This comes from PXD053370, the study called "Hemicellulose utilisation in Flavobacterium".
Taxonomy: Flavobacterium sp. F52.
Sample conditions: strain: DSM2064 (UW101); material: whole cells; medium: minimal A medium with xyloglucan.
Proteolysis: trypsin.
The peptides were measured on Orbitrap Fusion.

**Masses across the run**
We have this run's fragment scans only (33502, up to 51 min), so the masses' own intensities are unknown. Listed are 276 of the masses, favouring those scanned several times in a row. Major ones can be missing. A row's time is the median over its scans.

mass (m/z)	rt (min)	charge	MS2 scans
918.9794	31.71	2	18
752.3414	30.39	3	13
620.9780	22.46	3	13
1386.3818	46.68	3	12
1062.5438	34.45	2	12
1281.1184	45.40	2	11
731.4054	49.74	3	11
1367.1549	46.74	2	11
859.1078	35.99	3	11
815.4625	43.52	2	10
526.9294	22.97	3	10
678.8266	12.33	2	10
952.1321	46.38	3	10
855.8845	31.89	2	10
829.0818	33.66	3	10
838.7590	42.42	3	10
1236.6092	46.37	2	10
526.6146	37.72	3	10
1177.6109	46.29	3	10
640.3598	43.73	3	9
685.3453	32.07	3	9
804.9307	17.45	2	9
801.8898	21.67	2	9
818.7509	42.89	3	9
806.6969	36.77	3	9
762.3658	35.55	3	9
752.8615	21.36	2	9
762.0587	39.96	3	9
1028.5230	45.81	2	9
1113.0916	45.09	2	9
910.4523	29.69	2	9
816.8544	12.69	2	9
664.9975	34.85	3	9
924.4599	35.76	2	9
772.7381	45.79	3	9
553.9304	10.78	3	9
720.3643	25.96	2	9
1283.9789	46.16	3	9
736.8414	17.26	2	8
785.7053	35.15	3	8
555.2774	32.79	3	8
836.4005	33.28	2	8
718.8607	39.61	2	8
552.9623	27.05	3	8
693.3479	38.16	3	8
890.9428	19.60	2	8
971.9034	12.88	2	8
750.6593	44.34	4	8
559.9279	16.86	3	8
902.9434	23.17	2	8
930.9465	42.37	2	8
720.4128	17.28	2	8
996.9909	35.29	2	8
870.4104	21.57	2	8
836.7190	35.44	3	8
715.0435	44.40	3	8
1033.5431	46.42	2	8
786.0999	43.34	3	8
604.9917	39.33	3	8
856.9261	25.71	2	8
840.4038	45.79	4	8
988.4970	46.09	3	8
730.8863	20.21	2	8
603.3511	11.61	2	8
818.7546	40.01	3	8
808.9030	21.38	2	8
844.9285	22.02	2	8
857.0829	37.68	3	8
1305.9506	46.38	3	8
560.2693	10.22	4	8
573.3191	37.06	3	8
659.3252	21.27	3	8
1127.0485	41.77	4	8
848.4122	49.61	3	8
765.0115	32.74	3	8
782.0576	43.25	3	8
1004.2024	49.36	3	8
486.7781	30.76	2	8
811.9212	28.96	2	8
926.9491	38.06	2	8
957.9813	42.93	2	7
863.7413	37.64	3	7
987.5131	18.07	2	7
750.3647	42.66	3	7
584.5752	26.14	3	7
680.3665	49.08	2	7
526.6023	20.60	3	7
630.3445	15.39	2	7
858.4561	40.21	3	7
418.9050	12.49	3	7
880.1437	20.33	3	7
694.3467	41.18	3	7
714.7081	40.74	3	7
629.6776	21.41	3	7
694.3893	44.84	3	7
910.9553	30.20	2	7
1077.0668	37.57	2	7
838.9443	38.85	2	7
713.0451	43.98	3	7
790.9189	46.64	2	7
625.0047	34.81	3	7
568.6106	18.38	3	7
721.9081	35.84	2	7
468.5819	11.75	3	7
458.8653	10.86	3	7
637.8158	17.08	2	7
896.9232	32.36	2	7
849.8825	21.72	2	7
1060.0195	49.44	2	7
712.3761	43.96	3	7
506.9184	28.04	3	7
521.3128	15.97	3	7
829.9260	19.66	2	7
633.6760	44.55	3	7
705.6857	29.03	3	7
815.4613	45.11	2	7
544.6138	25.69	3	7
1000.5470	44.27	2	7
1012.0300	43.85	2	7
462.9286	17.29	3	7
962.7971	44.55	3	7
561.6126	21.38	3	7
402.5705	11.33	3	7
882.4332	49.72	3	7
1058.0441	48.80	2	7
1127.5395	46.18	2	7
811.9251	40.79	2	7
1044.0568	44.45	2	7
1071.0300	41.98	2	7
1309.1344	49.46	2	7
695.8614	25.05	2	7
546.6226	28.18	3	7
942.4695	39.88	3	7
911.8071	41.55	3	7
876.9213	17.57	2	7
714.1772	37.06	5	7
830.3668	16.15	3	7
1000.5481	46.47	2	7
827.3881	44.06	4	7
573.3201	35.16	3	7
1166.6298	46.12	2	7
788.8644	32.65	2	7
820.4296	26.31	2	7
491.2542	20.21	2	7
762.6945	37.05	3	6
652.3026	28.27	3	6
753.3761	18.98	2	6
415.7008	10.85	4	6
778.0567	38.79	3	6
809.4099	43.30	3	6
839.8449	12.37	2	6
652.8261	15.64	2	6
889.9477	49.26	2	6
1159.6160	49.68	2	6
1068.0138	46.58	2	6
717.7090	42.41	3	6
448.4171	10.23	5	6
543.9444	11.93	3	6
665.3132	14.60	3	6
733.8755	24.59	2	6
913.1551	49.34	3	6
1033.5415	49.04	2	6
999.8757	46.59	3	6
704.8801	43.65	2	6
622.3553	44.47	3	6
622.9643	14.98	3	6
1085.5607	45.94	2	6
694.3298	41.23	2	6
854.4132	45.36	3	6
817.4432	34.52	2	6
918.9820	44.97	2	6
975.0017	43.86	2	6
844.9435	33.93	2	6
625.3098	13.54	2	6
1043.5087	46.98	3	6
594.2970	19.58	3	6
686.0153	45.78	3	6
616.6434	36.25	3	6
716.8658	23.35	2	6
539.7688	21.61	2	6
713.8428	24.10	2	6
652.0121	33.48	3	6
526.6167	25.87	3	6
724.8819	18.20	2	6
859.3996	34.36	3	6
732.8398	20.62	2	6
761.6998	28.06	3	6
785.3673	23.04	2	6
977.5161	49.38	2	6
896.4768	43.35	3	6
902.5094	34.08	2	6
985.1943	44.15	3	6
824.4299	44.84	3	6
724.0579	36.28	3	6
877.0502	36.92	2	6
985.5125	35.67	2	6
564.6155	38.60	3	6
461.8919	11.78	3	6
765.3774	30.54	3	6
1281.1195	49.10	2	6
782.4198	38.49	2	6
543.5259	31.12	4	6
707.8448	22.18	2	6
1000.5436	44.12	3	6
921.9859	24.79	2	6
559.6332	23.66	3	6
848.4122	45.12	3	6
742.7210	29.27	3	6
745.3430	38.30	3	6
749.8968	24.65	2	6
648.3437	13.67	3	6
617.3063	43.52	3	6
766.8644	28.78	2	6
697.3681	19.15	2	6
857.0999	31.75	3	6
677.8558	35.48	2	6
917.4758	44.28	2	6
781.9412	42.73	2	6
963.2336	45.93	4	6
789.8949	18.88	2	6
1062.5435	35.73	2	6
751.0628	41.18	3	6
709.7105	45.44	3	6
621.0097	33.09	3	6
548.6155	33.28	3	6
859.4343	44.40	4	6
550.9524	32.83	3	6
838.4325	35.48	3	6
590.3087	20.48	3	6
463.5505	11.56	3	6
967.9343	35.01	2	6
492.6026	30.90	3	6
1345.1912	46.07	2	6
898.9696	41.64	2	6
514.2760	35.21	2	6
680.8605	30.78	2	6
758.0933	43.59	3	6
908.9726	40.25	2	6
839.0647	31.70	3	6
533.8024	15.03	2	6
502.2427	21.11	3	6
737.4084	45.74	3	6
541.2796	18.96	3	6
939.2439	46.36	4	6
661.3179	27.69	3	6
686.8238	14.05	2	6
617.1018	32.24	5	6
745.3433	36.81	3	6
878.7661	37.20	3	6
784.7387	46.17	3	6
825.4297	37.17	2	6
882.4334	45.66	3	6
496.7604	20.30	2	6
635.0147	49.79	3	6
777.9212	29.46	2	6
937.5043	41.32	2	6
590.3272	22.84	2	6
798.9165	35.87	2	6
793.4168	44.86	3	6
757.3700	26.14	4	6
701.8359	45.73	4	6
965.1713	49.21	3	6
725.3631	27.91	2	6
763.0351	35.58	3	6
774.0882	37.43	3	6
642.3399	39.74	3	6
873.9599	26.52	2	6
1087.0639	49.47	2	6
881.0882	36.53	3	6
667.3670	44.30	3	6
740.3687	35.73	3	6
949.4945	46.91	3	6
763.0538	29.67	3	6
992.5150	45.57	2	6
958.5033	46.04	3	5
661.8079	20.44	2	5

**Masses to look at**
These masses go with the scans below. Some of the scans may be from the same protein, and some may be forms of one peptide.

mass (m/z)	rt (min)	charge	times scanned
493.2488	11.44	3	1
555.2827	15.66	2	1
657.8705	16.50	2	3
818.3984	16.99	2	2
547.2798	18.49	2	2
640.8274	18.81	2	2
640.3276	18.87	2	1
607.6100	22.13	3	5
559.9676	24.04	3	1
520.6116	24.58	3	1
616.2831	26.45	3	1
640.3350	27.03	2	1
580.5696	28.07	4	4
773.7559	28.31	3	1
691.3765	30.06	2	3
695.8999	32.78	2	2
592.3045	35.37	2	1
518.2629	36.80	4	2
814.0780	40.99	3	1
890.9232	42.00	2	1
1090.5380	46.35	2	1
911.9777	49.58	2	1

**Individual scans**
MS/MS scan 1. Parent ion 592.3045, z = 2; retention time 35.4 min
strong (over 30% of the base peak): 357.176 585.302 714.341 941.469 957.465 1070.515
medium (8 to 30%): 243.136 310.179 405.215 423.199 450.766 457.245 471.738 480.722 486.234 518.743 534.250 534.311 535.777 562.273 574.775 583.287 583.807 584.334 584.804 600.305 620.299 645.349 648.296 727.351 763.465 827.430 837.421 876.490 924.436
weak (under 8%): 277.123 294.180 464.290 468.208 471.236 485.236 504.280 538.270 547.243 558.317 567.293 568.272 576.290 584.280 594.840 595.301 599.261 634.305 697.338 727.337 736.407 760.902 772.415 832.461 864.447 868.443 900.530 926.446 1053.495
Peak assignments: y2 +FK (294.18) | y3 +Y (457.25) | y4 +Q (585.30) | y5 +E (714.34) | y6 +L (827.43) | y7 +N (941.47) | y7^2 (471.24) | y8 +E (1070.52) | b2 +IE (243.14) | b3 +N (357.18) | b6 +LEQ (727.35) | y4-18 (567.29) | y4-17 (568.27) | y6-18^2 (405.22) | y7-17 (924.44) | y8-17 (1053.50) | int(NLEQ) (485.24)
Putative peptide: IENLEQYFK (prob. 99%)

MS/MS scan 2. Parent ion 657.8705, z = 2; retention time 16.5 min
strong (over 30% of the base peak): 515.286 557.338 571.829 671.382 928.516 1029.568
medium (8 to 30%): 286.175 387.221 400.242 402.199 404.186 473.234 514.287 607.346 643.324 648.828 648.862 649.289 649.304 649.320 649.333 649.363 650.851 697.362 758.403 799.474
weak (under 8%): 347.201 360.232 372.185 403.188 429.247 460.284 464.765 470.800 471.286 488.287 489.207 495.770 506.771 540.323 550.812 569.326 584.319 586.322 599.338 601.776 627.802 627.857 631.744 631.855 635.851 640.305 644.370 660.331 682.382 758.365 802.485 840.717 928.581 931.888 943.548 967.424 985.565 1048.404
Peak assignments: y3 +ATR (347.20) | y4 +I (460.28) | y5 +P (557.34) | y6 +N (671.38) | y7 +K (799.47) | y7^2 (400.24) | y8 +E (928.52) | y8^2 (464.77) | y9 +T (1029.57) | y9^2 (515.29) | y10^2 +I (571.83) | y11^2 +A (607.35) | b3 +TAI (286.18) | b4 +T (387.22) | b7 +EKN (758.40) | y9-17^2 (506.77) | precursor-18^2 (648.86) | precursor-17^2 (649.36) | int(EKN) (372.19) | int(TEKN) (473.23)
Putative peptide: TAITEKNPIATR (prob. 99%)

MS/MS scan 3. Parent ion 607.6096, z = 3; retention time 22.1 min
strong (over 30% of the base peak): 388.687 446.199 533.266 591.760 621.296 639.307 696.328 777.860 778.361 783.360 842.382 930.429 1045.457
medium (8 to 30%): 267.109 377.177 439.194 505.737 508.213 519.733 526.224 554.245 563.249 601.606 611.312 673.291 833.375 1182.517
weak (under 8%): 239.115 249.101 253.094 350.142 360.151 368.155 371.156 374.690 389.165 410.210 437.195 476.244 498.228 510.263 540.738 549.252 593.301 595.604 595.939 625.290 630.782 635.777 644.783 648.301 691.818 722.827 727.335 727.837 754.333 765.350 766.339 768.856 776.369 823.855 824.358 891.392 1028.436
Peak assignments: y3 +SDR (377.18) | y4 +V (476.24) | y5 +G (533.27) | y6 +Y (696.33) | y7 +S (783.36) | y8 +F (930.43) | y9 +D (1045.46) | y10 +H (1182.52) | y10^2 (591.76) | y11^2 +I (648.30) | y12^2 +S (691.82) | y13^2 +A (727.34) | y14^2 +T (777.86) | y15^2 +E (842.38) | b2 +HE (267.11) | b3 +T (368.16) | b4 +A (439.19) | b5 +S (526.22) | b6 +I (639.31) | b7 +H (776.37) | b7^2 (388.69) | b8 +D (891.39) | b8^2 (446.20) | b9^2 +F (519.73) | b10^2 +S (563.25) | b11^2 +Y (644.78) | b12^2 +G (673.29) | b13^2 +V (722.83) | b14^2 +S (766.34) | b15^2 +D (823.86) | y3-17 (360.15) | y7-18 (765.35) | y9-17 (1028.44) | y14-18^2 (768.86) | y15-18^2 (833.38) | b2-18 (249.10) | b3-18 (350.14) | b5-18 (508.21) | b6-18 (621.30) | b8-18^2 (437.20) | b10-18^2 (554.25) | b11-18^2 (635.78) | a2 (239.12) | a5 (498.23) | a6 (611.31) | precursor-18^3 (601.61) | int(HD) (253.09) | int(ETAS) (389.17) | y13^2 isotope (727.84) | y14^2 isotope (778.36) | b15^2 isotope (824.36)
Putative peptide: HETASIHDFSYGVSDR (prob. 99%)

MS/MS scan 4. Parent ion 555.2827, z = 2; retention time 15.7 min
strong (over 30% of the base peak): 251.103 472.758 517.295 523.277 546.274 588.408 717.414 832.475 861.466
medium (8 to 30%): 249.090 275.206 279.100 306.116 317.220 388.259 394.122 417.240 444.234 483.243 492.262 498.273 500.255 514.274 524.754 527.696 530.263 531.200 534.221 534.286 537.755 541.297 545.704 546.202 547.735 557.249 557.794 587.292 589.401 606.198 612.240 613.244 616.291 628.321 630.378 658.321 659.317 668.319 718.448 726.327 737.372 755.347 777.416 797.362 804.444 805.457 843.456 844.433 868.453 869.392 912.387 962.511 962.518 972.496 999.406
Peak assignments: y3 +VAK (317.22) | y4 +A (388.26) | y5 +E (517.30) | y6 +I (630.38) | y7 +S (717.41) | y8 +S (804.44) | y9 +G (861.47) | y10 +T (962.52) | b2 +M[+15.9949]T (249.09) | b3 +G (306.12) | y9-18 (843.46) | y9-17 (844.43) | y10-18^2 (472.76) | precursor-64^2 (523.28) | precursor-18^2 (546.27)
Putative peptide: M[+15.9949]TGSSIEAVAK (prob. 90%)

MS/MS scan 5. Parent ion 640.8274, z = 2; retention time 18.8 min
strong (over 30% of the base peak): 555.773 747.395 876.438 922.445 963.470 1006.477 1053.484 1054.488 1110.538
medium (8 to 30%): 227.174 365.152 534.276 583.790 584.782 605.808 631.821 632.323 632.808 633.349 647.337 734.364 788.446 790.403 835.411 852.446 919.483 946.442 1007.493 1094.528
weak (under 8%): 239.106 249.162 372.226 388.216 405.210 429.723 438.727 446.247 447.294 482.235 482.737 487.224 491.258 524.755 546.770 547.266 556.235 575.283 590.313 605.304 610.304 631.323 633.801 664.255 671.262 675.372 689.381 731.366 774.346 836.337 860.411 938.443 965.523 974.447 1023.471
Peak assignments: y4 (388.22) | y6 +TT (590.31) | y7 +G (647.34) | y8 +S (734.36) | y9 +T (835.41) | y10 +S (922.45) | y11 +M (1053.48) | y12^2 +L (583.79) | b2 +LL (227.17) | precursor-18^2 (631.32) | precursor-17^2 (631.82) | precursor-17^2 isotope (632.32) | y11 isotope (1054.49)
Putative peptide: LLMSTSGTTGSPK at M+1 (prob. 90%)

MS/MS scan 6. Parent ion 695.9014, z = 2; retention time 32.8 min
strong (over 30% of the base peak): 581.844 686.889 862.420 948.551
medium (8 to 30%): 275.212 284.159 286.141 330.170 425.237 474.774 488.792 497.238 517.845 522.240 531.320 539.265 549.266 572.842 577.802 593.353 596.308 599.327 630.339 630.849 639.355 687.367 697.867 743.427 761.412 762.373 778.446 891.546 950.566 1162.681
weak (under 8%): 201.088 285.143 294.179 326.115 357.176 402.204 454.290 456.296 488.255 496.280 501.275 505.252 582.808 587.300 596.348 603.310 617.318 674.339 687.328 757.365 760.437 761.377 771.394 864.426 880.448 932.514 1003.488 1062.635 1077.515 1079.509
Peak assignments: y2 +KK (275.21) | y6 (778.45) | y7 +I (891.55) | y8 +G (948.55) | y8^2 (474.77) | y9^2 +I (531.32) | y10 +T (1162.68) | y10^2 (581.84) | y11^2 +D (639.36) | b3 +IDT (330.17) | y6-18 (760.44) | y6-17 (761.41) | y10-18^2 (572.84) | y11-17^2 (630.85) | b4-18 (425.24) | precursor-18^2 (686.89)
Putative peptide: IDTIGIQEFVKK (prob. 99%)

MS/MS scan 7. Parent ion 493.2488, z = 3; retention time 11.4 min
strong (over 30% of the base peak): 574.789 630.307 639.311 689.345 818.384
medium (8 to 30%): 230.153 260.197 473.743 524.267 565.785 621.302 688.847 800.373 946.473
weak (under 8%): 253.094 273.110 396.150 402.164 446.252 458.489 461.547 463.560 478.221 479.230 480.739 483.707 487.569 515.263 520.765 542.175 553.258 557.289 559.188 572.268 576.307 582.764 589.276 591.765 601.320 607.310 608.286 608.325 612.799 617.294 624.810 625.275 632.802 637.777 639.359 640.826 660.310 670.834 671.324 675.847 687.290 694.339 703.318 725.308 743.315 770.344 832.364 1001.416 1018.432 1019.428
Peak assignments: y2 +IK (260.20) | y4 +GE (446.25) | y6 +NE (689.35) | y7 +E (818.38) | y8 +K (946.47) | y8^2 (473.74) | y9^2 +T (524.27) | y10^2 +T (574.79) | y11^2 +E (639.31) | y12^2 +V (688.85) | y5-18 (557.29) | y6-18 (671.32) | y7-18 (800.37) | y9-18^2 (515.26) | y10-18^2 (565.79) | y11-18^2 (630.31) | precursor-17^3 (487.57)
Putative peptide: TVETTKENEGEIK (prob. 99%)

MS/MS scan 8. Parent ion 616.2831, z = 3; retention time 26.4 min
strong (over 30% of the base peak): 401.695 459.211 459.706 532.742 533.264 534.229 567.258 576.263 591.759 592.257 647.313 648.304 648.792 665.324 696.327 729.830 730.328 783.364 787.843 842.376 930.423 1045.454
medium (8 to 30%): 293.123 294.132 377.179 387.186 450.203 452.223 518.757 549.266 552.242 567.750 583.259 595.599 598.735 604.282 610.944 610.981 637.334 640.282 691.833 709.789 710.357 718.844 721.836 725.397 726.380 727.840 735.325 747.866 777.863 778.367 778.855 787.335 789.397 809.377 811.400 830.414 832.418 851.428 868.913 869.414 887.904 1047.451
Relative to scan 3, this peptide measures about 26.02 Da heavier. Recurring here: that scan's y7, y8, y9, y10^2, y11^2, y12^2, y14^2 and y15^2. Moved by the same mass, divided by the ion's charge: scan 3's b2 to 293.12, b5 to 552.24, b6 to 665.32, b7^2 to 401.70, b8^2 to 459.21.
Peak assignments: y3 +SDR (377.18) | y5 +GV (533.26) | y6 +Y (696.33) | y7 +S (783.36) | y8 +F (930.42) | y9 +D (1045.45) | y10^2 +H (591.76) | y11^2 +I (648.30) | y12^2 +S (691.83) | y14^2 +TA (777.86) | y15^2 +E (842.38) | b2 +[+26.0157]-HE (293.12) | b5 +TAS (552.24) | b6 +I (665.32) | b7^2 +H (401.70) | b8^2 +D (459.21) | b9^2 +F (532.74) | b10^2 +S (576.26) | y10-17^2 (583.26) | b5-18 (534.23) | b6-18 (647.31) | b8-18^2 (450.20) | b10-18^2 (567.26) | b11-18^2 (648.79) | y10^2 isotope (592.26) | y14^2 isotope (778.37)
Putative peptide: [+26.0157]-HETASIHDFSYGVSDR (prob. 75%)

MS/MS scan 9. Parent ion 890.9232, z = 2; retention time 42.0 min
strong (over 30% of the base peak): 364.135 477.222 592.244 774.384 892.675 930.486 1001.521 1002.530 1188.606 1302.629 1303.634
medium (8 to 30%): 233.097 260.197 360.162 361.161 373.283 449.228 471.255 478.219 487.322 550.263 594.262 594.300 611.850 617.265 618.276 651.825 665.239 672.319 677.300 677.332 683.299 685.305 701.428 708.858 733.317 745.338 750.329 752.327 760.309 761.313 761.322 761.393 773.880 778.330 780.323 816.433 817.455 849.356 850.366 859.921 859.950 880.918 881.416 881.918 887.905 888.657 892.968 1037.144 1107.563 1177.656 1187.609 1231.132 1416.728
Peak assignments: -
Putative peptide: unassigned
Part of the spectrum fits: TMMIDWANDDVNLLK [z=2] - b2 (233.10) | y2 (260.20) | b3 (364.14) | y3 (373.28) | b4 (477.22) | y4 (487.32) | b5 (592.24) | b6 (778.33) | y8 (930.49) | y9 (1001.52) | y10 (1187.61) | y11 (1302.63)

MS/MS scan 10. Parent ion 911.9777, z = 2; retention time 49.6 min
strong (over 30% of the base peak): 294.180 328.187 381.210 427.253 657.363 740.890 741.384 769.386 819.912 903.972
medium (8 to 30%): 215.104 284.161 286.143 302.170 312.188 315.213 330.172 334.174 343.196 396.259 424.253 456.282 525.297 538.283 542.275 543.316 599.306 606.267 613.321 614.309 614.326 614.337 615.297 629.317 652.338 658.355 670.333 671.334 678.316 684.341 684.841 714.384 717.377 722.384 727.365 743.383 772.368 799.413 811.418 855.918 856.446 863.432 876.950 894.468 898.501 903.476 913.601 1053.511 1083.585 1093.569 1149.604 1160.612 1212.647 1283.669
Peak assignments: y2 +FK (294.18) | y3 +S (381.21) | y5 +YL (657.36) | y8 +GAL (898.50) | y11 +GGH (1149.60) | y13^2 +SM (684.34) | y14^2 +L (740.89) | y15^2 +G (769.39) | y16^2 +T (819.91) | b4 (343.20) | b5 +L (456.28) | b6 +S (543.32) | b12 (1053.51) | y10-17^2 (538.28) | y16-17^2 (811.42) | b6-18 (525.30) | precursor-17^2 (903.48) | y13^2 isotope (684.84)
Putative peptide: AITGLSMGGHGALYLSFK (prob. 99%)

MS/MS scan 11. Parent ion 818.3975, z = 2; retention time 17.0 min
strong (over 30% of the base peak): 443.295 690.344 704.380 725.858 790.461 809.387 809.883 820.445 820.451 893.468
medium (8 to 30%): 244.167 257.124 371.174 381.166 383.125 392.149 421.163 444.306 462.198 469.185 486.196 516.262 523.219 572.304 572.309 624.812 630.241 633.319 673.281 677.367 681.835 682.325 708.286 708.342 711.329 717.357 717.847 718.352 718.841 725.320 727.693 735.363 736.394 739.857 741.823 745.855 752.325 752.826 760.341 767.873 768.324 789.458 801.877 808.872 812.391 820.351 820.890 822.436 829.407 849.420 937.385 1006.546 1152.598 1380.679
Peak assignments: y4 (443.30) | y7 +TYD (822.44) | y8 +A (893.47) | y9 +I (1006.55) | y12^2 +N[+0.9840]GS (633.32) | y13^2 +N (690.34) | y14^2 +A (725.86) | b3 +NAA (257.12) | b4 +N (371.17) | b5 +N[+0.9840] (486.20) | b7 +GS (630.24) | y12-17^2 (624.81) | y13-17^2 (681.84) | y14-17^2 (717.36) | b8-18 (725.32) | precursor-18^2 (809.39) | precursor-17^2 (809.88)
Putative peptide: NAANN[+0.9840]GSIATYDPAKK (prob. 98%)

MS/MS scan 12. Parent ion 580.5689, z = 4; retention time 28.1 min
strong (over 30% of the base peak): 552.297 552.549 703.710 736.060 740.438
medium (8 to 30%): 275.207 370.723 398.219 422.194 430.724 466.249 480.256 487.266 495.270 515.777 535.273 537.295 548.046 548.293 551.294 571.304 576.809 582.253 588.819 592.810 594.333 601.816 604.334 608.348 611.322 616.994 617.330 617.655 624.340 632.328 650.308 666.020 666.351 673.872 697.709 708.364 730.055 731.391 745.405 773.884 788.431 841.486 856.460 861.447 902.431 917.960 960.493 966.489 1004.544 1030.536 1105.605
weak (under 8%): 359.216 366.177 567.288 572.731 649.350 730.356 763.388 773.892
Peak assignments: y2 +KK (275.21) | y6 (740.44) | y6^2 (370.72) | y7 +T (841.49) | y8 +Y (1004.54) | y9 +T (1105.61) | y10^2 +A (588.82) | y11^2 +A (624.34) | y12^2 +V (673.87) | y13^2 +D (731.39) | y15^2 +HL (856.46) | y15^3 (571.30) | y16^3 +H (616.99) | y17^3 +F (666.02) | y18^3 +L (703.71) | y19^3 +P (736.06) | y19^4 (552.30) | b5 (608.35) | b6 +H (745.41) | b8^2 +LD (487.27) | b12-18^2 (649.35) | int(HLD) (366.18) | int(LFH) (398.22) | int(FHH) (422.19) | int(PLFH) (495.27) | int(LFHH) (535.27) | int(PRPDK) (594.33) | int(PLFHH) (632.33) | y19^4 isotope (552.55) | y16^3 isotope (617.33) | y17^3 isotope (666.35)
Putative peptide: LPLFHHLDVAATYTPRPDKK (prob. 99%)

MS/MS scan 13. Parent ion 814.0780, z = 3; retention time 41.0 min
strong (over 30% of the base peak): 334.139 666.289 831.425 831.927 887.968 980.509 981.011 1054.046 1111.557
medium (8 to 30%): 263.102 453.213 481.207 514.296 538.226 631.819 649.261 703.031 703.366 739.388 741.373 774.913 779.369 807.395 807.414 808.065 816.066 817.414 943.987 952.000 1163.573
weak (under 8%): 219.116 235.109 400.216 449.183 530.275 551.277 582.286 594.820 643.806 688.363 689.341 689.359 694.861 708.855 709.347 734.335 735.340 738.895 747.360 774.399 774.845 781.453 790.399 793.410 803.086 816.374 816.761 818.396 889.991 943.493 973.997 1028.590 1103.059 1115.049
Peak assignments: y10 (1163.57) | y10^2 (582.29) | y11^2 +V (631.82) | y12^2 +L (688.36) | y13^2 +T (738.90) | y14^2 +A (774.40) | y15^2 +N (831.43) | y16^2 +L (887.97) | y17^2 +Q (952.00) | y18^2 +G (980.51) | y19^2 +F (1054.05) | y19^3 (703.03) | y20^2 +D (1111.56) | y20^3 (741.37) | y21^3 +F (790.40) | b2 +AF (219.12) | b3 +D (334.14) | b4 +F (481.21) | b5 +G (538.23) | b6 +Q (666.29) | b7 +L (779.37) | y6-18 (747.36) | y17-17^2 (943.49) | y20-17^2 (1103.06) | b6-17 (649.26) | a4 (453.21) | precursor-18^3 (808.07) | int(FD-28) (235.11) | int(FD) (263.10) | int(LNAT) (400.22) | y19^3 isotope (703.37) | y15^2 isotope (831.93) | y17-17^2 isotope (943.99) | y18^2 isotope (981.01)
Putative peptide: AFDFGQLNATLVGNINDM[+15.9949]KIDK (prob. 99%)

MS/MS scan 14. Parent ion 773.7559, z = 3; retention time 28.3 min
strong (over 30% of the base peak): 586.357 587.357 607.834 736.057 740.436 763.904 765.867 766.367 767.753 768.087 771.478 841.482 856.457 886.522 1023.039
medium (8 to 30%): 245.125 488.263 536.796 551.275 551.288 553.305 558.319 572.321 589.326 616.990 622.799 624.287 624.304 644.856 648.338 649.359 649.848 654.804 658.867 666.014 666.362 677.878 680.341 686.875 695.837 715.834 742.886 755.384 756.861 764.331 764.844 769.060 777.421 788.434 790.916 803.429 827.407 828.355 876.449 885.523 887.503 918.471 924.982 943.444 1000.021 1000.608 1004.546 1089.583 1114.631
Same neutral mass as scan 12, at another charge and at about the same time. Shared peaks include that scan's y6, y7, y8, y15^2, y17^3 and y19^3.
Peak assignments: y6 (740.44) | y7 +T (841.48) | y8 +Y (1004.55) | y9^2 +T (553.31) | y15^2 (856.46) | y16^2 +H (924.98) | y17^3 +F (666.01) | y19^3 +PL (736.06) | b9^2 (536.80) | b10^2 +A (572.32) | b11^2 +A (607.83) | b18^2 (1023.04) | b12-18^2 (649.36) | precursor-18^3 (767.75) | precursor-17^3 (768.09)
Putative peptide: LPLFHHLDVAATYTPRPDKK (prob. 90%)

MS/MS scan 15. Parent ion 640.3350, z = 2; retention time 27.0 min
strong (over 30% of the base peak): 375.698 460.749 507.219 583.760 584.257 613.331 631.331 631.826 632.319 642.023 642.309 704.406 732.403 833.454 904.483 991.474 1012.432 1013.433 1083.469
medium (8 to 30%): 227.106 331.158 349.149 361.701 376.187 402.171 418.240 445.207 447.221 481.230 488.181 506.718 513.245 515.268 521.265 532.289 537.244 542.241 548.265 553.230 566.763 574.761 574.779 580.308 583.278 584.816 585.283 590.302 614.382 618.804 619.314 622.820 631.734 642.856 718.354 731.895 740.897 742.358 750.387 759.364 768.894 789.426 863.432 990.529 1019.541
Peak assignments: y3 +NDK (376.19) | y4 +A (447.22) | y5 +T (548.27) | b4 (532.29) | b5 +S (619.31) | b6 +I (732.40) | b7 +T (833.45) | b8 +A (904.48) | b4-17 (515.27) | a6 (704.41) | precursor-18^2 (631.33) | precursor-17^2 (631.83)
Putative peptide: RVEFSITANDK (prob. 99%)

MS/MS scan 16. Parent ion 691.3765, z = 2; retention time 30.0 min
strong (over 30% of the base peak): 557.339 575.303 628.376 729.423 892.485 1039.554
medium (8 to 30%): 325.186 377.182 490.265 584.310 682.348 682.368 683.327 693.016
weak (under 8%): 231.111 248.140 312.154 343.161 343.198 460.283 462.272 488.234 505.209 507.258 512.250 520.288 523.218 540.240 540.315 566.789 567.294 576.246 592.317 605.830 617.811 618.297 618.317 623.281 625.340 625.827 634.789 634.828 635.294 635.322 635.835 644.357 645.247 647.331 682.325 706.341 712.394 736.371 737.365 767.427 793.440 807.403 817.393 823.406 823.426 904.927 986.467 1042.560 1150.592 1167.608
Peak assignments: y4 (460.28) | y5 +P (557.34) | y6 +A (628.38) | y7 +T (729.42) | y8 +Y (892.49) | y9 +F (1039.55) | y10 +Q (1167.61) | y10^2 (584.31) | y11^2 +T (634.83) | b3 +ITQ (343.20) | b4 +F (490.27) | y5-17 (540.32) | y7-17 (712.39) | y10-17 (1150.59) | y10-18^2 (575.30) | y11-18^2 (625.83) | b3-18 (325.19) | b5-18 (635.32) | b6-18 (736.37) | b7-18 (807.40) | a4 (462.27) | precursor-18^2 (682.37) | int(TQF) (377.18) | int(TQFY) (540.24)
Putative peptide: ITQFYTAPTAIR (prob. 99%)

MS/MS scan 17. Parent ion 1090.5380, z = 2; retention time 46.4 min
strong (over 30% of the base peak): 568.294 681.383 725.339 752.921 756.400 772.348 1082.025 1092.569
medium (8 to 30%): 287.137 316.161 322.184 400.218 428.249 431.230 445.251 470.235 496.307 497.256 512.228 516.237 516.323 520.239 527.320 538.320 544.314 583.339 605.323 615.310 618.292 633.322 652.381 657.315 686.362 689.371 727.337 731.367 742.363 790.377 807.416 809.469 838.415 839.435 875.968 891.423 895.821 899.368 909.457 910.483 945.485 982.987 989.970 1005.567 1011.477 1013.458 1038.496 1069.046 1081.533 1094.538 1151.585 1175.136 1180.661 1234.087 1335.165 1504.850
Peak assignments: y2 +FR (322.18) | y6 (725.34) | y7 +L (838.42) | y8 +A (909.46) | y9 +E (1038.50) | y10 +I (1151.59) | y18^2 (982.99) | b3 +QSA (287.14) | b4 +I (400.22) | b6 +EQ (657.32) | b7 +D (772.35) | b5-17 (512.23) | b9-17 (899.37) | b10-18 (1011.48) | precursor-18^2 (1081.53) | precursor-17^2 (1082.03)
Putative peptide: QSAIEQDGSIIEALSNAMFR (prob. 99%)

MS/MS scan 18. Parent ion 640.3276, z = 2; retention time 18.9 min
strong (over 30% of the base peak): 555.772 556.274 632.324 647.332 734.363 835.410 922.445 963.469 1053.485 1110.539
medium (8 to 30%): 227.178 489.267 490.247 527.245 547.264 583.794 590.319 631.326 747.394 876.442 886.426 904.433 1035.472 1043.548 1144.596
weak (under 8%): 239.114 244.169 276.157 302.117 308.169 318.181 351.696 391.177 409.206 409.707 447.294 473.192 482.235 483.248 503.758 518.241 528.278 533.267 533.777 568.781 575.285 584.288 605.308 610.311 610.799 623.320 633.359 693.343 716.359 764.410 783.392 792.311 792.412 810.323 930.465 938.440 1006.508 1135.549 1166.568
Peak assignments: y2 +PK (244.17) | y5 +TGS (489.27) | y6 +T (590.32) | y7 +G (647.33) | y8 +S (734.36) | y9 +T (835.41) | y10 +S (922.45) | y11 +M (1053.49) | y11^2 (527.25) | y12 +L (1166.57) | y12^2 (583.79) | b2 +LL (227.18) | y8-18 (716.36) | y9-18^2 (409.21) | y10-18 (904.43) | y11-18 (1035.47) | y11-18^2 (518.24) | y12-17^2 (575.29) | b5-18 (528.28) | precursor-18^2 (631.33) | y9-18^2 isotope (409.71)
Putative peptide: LLMSTSGTTGSPK (prob. 99%)

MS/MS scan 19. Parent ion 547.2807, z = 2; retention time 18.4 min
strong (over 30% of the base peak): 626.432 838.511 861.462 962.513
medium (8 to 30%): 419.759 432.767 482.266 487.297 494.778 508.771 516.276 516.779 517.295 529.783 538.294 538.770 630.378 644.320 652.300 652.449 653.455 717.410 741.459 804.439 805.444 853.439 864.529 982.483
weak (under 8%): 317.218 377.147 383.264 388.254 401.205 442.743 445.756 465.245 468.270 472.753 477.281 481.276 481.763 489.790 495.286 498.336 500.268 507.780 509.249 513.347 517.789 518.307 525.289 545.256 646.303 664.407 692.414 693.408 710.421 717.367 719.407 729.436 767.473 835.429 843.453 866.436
Relative to scan 4, this peptide measures about 16.00 Da lighter. Shared peaks include scan 4's y3, y4, y5, y6, y7, y8, y9 and y10.
Peak assignments: y3 +VAK (317.22) | y4 +A (388.25) | y5 +E (517.30) | y6 +I (630.38) | y7 +S (717.41) | y8 +S (804.44) | y9 +G (861.46) | y10 +T (962.51) | y10^2 (481.76) | b4 (377.15) | y5-17 (500.27) | y9-18 (843.45) | y10-18^2 (472.75) | precursor-17^2 (538.77)
Putative peptide: MTGSSIEAVAK (prob. 99%)

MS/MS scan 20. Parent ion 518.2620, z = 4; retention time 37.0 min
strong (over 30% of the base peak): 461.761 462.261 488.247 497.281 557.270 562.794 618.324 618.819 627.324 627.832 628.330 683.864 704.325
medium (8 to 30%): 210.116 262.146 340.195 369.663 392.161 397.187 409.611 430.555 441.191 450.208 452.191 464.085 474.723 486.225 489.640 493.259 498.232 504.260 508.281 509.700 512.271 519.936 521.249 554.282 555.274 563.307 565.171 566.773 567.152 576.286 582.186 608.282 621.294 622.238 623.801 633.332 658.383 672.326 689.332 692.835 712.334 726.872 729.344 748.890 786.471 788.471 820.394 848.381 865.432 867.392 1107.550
Peak assignments: y7^2 (461.76) | y8^2 +A (497.28) | y9^2 +M (562.79) | y10^2 +E (627.32) | y11^2 +I (683.86) | y14^2 +FSE (865.43) | b4 (488.25) | b6 +SE (704.33) | y4-17 (508.28) | y9-17^2 (554.28) | y10-18^2 (618.32) | y10-17^2 (618.82) | b5-18 (557.27) | y10^2 isotope (627.83) | y10^2 2nd isotope (628.33)
Putative peptide: KPDFSEIEMAHFIHQIK (prob. 90%)

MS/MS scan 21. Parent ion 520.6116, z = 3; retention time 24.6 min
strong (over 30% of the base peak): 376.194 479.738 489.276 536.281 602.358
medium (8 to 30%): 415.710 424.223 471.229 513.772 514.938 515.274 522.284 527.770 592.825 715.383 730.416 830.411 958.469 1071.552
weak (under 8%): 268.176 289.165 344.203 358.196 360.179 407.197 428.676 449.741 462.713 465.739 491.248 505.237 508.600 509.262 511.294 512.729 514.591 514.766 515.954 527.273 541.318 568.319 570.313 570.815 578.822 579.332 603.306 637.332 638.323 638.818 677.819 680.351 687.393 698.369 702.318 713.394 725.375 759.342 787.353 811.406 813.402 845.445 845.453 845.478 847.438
Peak assignments: y3 +GGR (289.17) | y4 +S (376.19) | y5 +I (489.28) | y6 +L (602.36) | y7 +Q (730.42) | y8 +D (845.45) | y12^2 (638.32) | b4 (511.29) | b5 +G (568.32) | b6 +F (715.38) | b6^2 (358.20) | b7 +D (830.41) | b7^2 (415.71) | b8 +Q (958.47) | b8^2 (479.74) | b9 +L (1071.55) | b9^2 (536.28) | b10^2 +I (592.83) | y7-17 (713.39) | b2-17 (268.18) | b7-17^2 (407.20) | b8-17^2 (471.23) | b9-18^2 (527.27) | b9-17^2 (527.77) | a6 (687.39) | precursor-17^3 (514.94) | precursor-17^3 isotope (515.27)
Putative peptide: KRPEGFDQLISGGR (prob. 80%) or KRPEGFDQLLSGGR (prob. 15%)

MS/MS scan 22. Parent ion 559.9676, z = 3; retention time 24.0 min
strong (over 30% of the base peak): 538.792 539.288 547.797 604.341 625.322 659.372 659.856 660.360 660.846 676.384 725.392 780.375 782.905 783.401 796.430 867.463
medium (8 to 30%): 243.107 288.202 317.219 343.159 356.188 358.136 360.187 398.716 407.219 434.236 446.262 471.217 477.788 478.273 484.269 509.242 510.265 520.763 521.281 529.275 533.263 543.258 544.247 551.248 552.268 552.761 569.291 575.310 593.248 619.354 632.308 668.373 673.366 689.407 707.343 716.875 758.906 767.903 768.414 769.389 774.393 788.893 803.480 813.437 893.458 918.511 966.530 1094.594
Peak assignments: y3 +IGK (317.22) | y4 +E (446.26) | y6 +NV (659.37) | y7 +H (796.43) | y7^2 (398.72) | y8 +A (867.46) | y8^2 (434.24) | y9 +V (966.53) | y10 +Q (1094.59) | y10^2 (547.80) | y11^2 +I (604.34) | y12^2 +Q (668.37) | y13^2 +N (725.39) | y14^2 +D (782.91) | b3 +LDN (343.16) | b4 +Q (471.22) | b9^2 (510.27) | y10-18^2 (538.79) | y10-17^2 (539.29) | y12-17^2 (659.86) | y13-17^2 (716.88) | y14-17^2 (774.39) | int(NQ) (243.11) | int(DNQ) (358.14) | y12-17^2 isotope (660.36) | y14^2 isotope (783.40)
Putative peptide: LDNQIQVAHNVEIGK (prob. 99%)

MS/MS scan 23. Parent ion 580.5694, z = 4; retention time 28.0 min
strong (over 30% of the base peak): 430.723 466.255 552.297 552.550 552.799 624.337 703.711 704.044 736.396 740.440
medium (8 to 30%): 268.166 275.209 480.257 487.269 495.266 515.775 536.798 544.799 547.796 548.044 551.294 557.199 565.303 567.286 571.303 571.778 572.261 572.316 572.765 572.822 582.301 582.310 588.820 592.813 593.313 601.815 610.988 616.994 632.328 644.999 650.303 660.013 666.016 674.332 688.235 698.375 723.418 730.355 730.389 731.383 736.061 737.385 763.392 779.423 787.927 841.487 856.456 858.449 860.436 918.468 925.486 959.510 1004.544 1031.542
Same precursor as scan 12 and at about the same time. Recurring here: scan 12's y13^2, y15^2, y15^3, y16^3, y17^3, y18^3, y19^3 and y19^4.
Peak assignments: y2 +KK (275.21) | y6 (740.44) | y7 +T (841.49) | y8 +Y (1004.54) | y10^2 +AT (588.82) | y11^2 +A (624.34) | y13^2 +DV (731.38) | y14^2 +L (787.93) | y15^2 +H (856.46) | y15^3 (571.30) | y16^3 +H (616.99) | y17^3 +F (666.02) | y18^3 +L (703.71) | y19^3 +P (736.06) | y19^4 (552.30) | b8^2 (487.27) | b9^2 +V (536.80) | b10^2 +A (572.32) | y6-17 (723.42) | int(PLFH) (495.27) | int(PLFHH) (632.33) | y19^4 isotope (552.55) | y19^4 2nd isotope (552.80) | b10^2 isotope (572.82) | y18^3 isotope (704.04) | y19^3 isotope (736.40)
Putative peptide: LPLFHHLDVAATYTPRPDKK (prob. 99%)

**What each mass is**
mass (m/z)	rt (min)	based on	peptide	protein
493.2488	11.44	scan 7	TVETTKENEGEIK	-
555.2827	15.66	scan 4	M[+15.9949]TGSSIEAVAK	-
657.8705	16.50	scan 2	TAITEKNPIATR	-
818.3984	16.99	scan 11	NAANN[+0.9840]GSIATYDPAKK	-
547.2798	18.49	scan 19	MTGSSIEAVAK	-
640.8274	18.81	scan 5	LLMSTSGTTGSPK at M+1	-
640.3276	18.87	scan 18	LLMSTSGTTGSPK	-
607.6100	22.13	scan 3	HETASIHDFSYGVSDR	-
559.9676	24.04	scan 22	LDNQIQVAHNVEIGK	-
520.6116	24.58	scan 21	KRPEGFDQLISGGR (I or L uncertain)	a variant or close relative of UDP-3-O-[3-hydroxymyristoyl] glucosamine N-acyltransferase (A0ABY0LNJ7)
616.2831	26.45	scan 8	[+26.0157]-HETASIHDFSYGVSDR (uncertain)	-
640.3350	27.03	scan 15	RVEFSITANDK	-
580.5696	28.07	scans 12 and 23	LPLFHHLDVAATYTPRPDKK	-
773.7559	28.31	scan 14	LPLFHHLDVAATYTPRPDKK	-
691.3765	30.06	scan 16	ITQFYTAPTAIR	acsA
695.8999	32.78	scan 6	IDTIGIQEFVKK	-
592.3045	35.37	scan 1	IENLEQYFK	acsA
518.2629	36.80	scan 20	KPDFSEIEMAHFIHQIK	-
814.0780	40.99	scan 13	AFDFGQLNATLVGNINDM[+15.9949]KIDK	-
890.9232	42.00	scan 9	no label	-
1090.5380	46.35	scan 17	QSAIEQDGSIIEALSNAMFR	infA
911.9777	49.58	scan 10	AITGLSMGGHGALYLSFK	-

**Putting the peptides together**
- Scans 1 and 16: 2 peptides of Acetate--CoA ligase (acsA, A0AAC9GJP7, Flavobacterium anhuiense). These scans cover residues 6-14 and 337-348 of its 636 residues.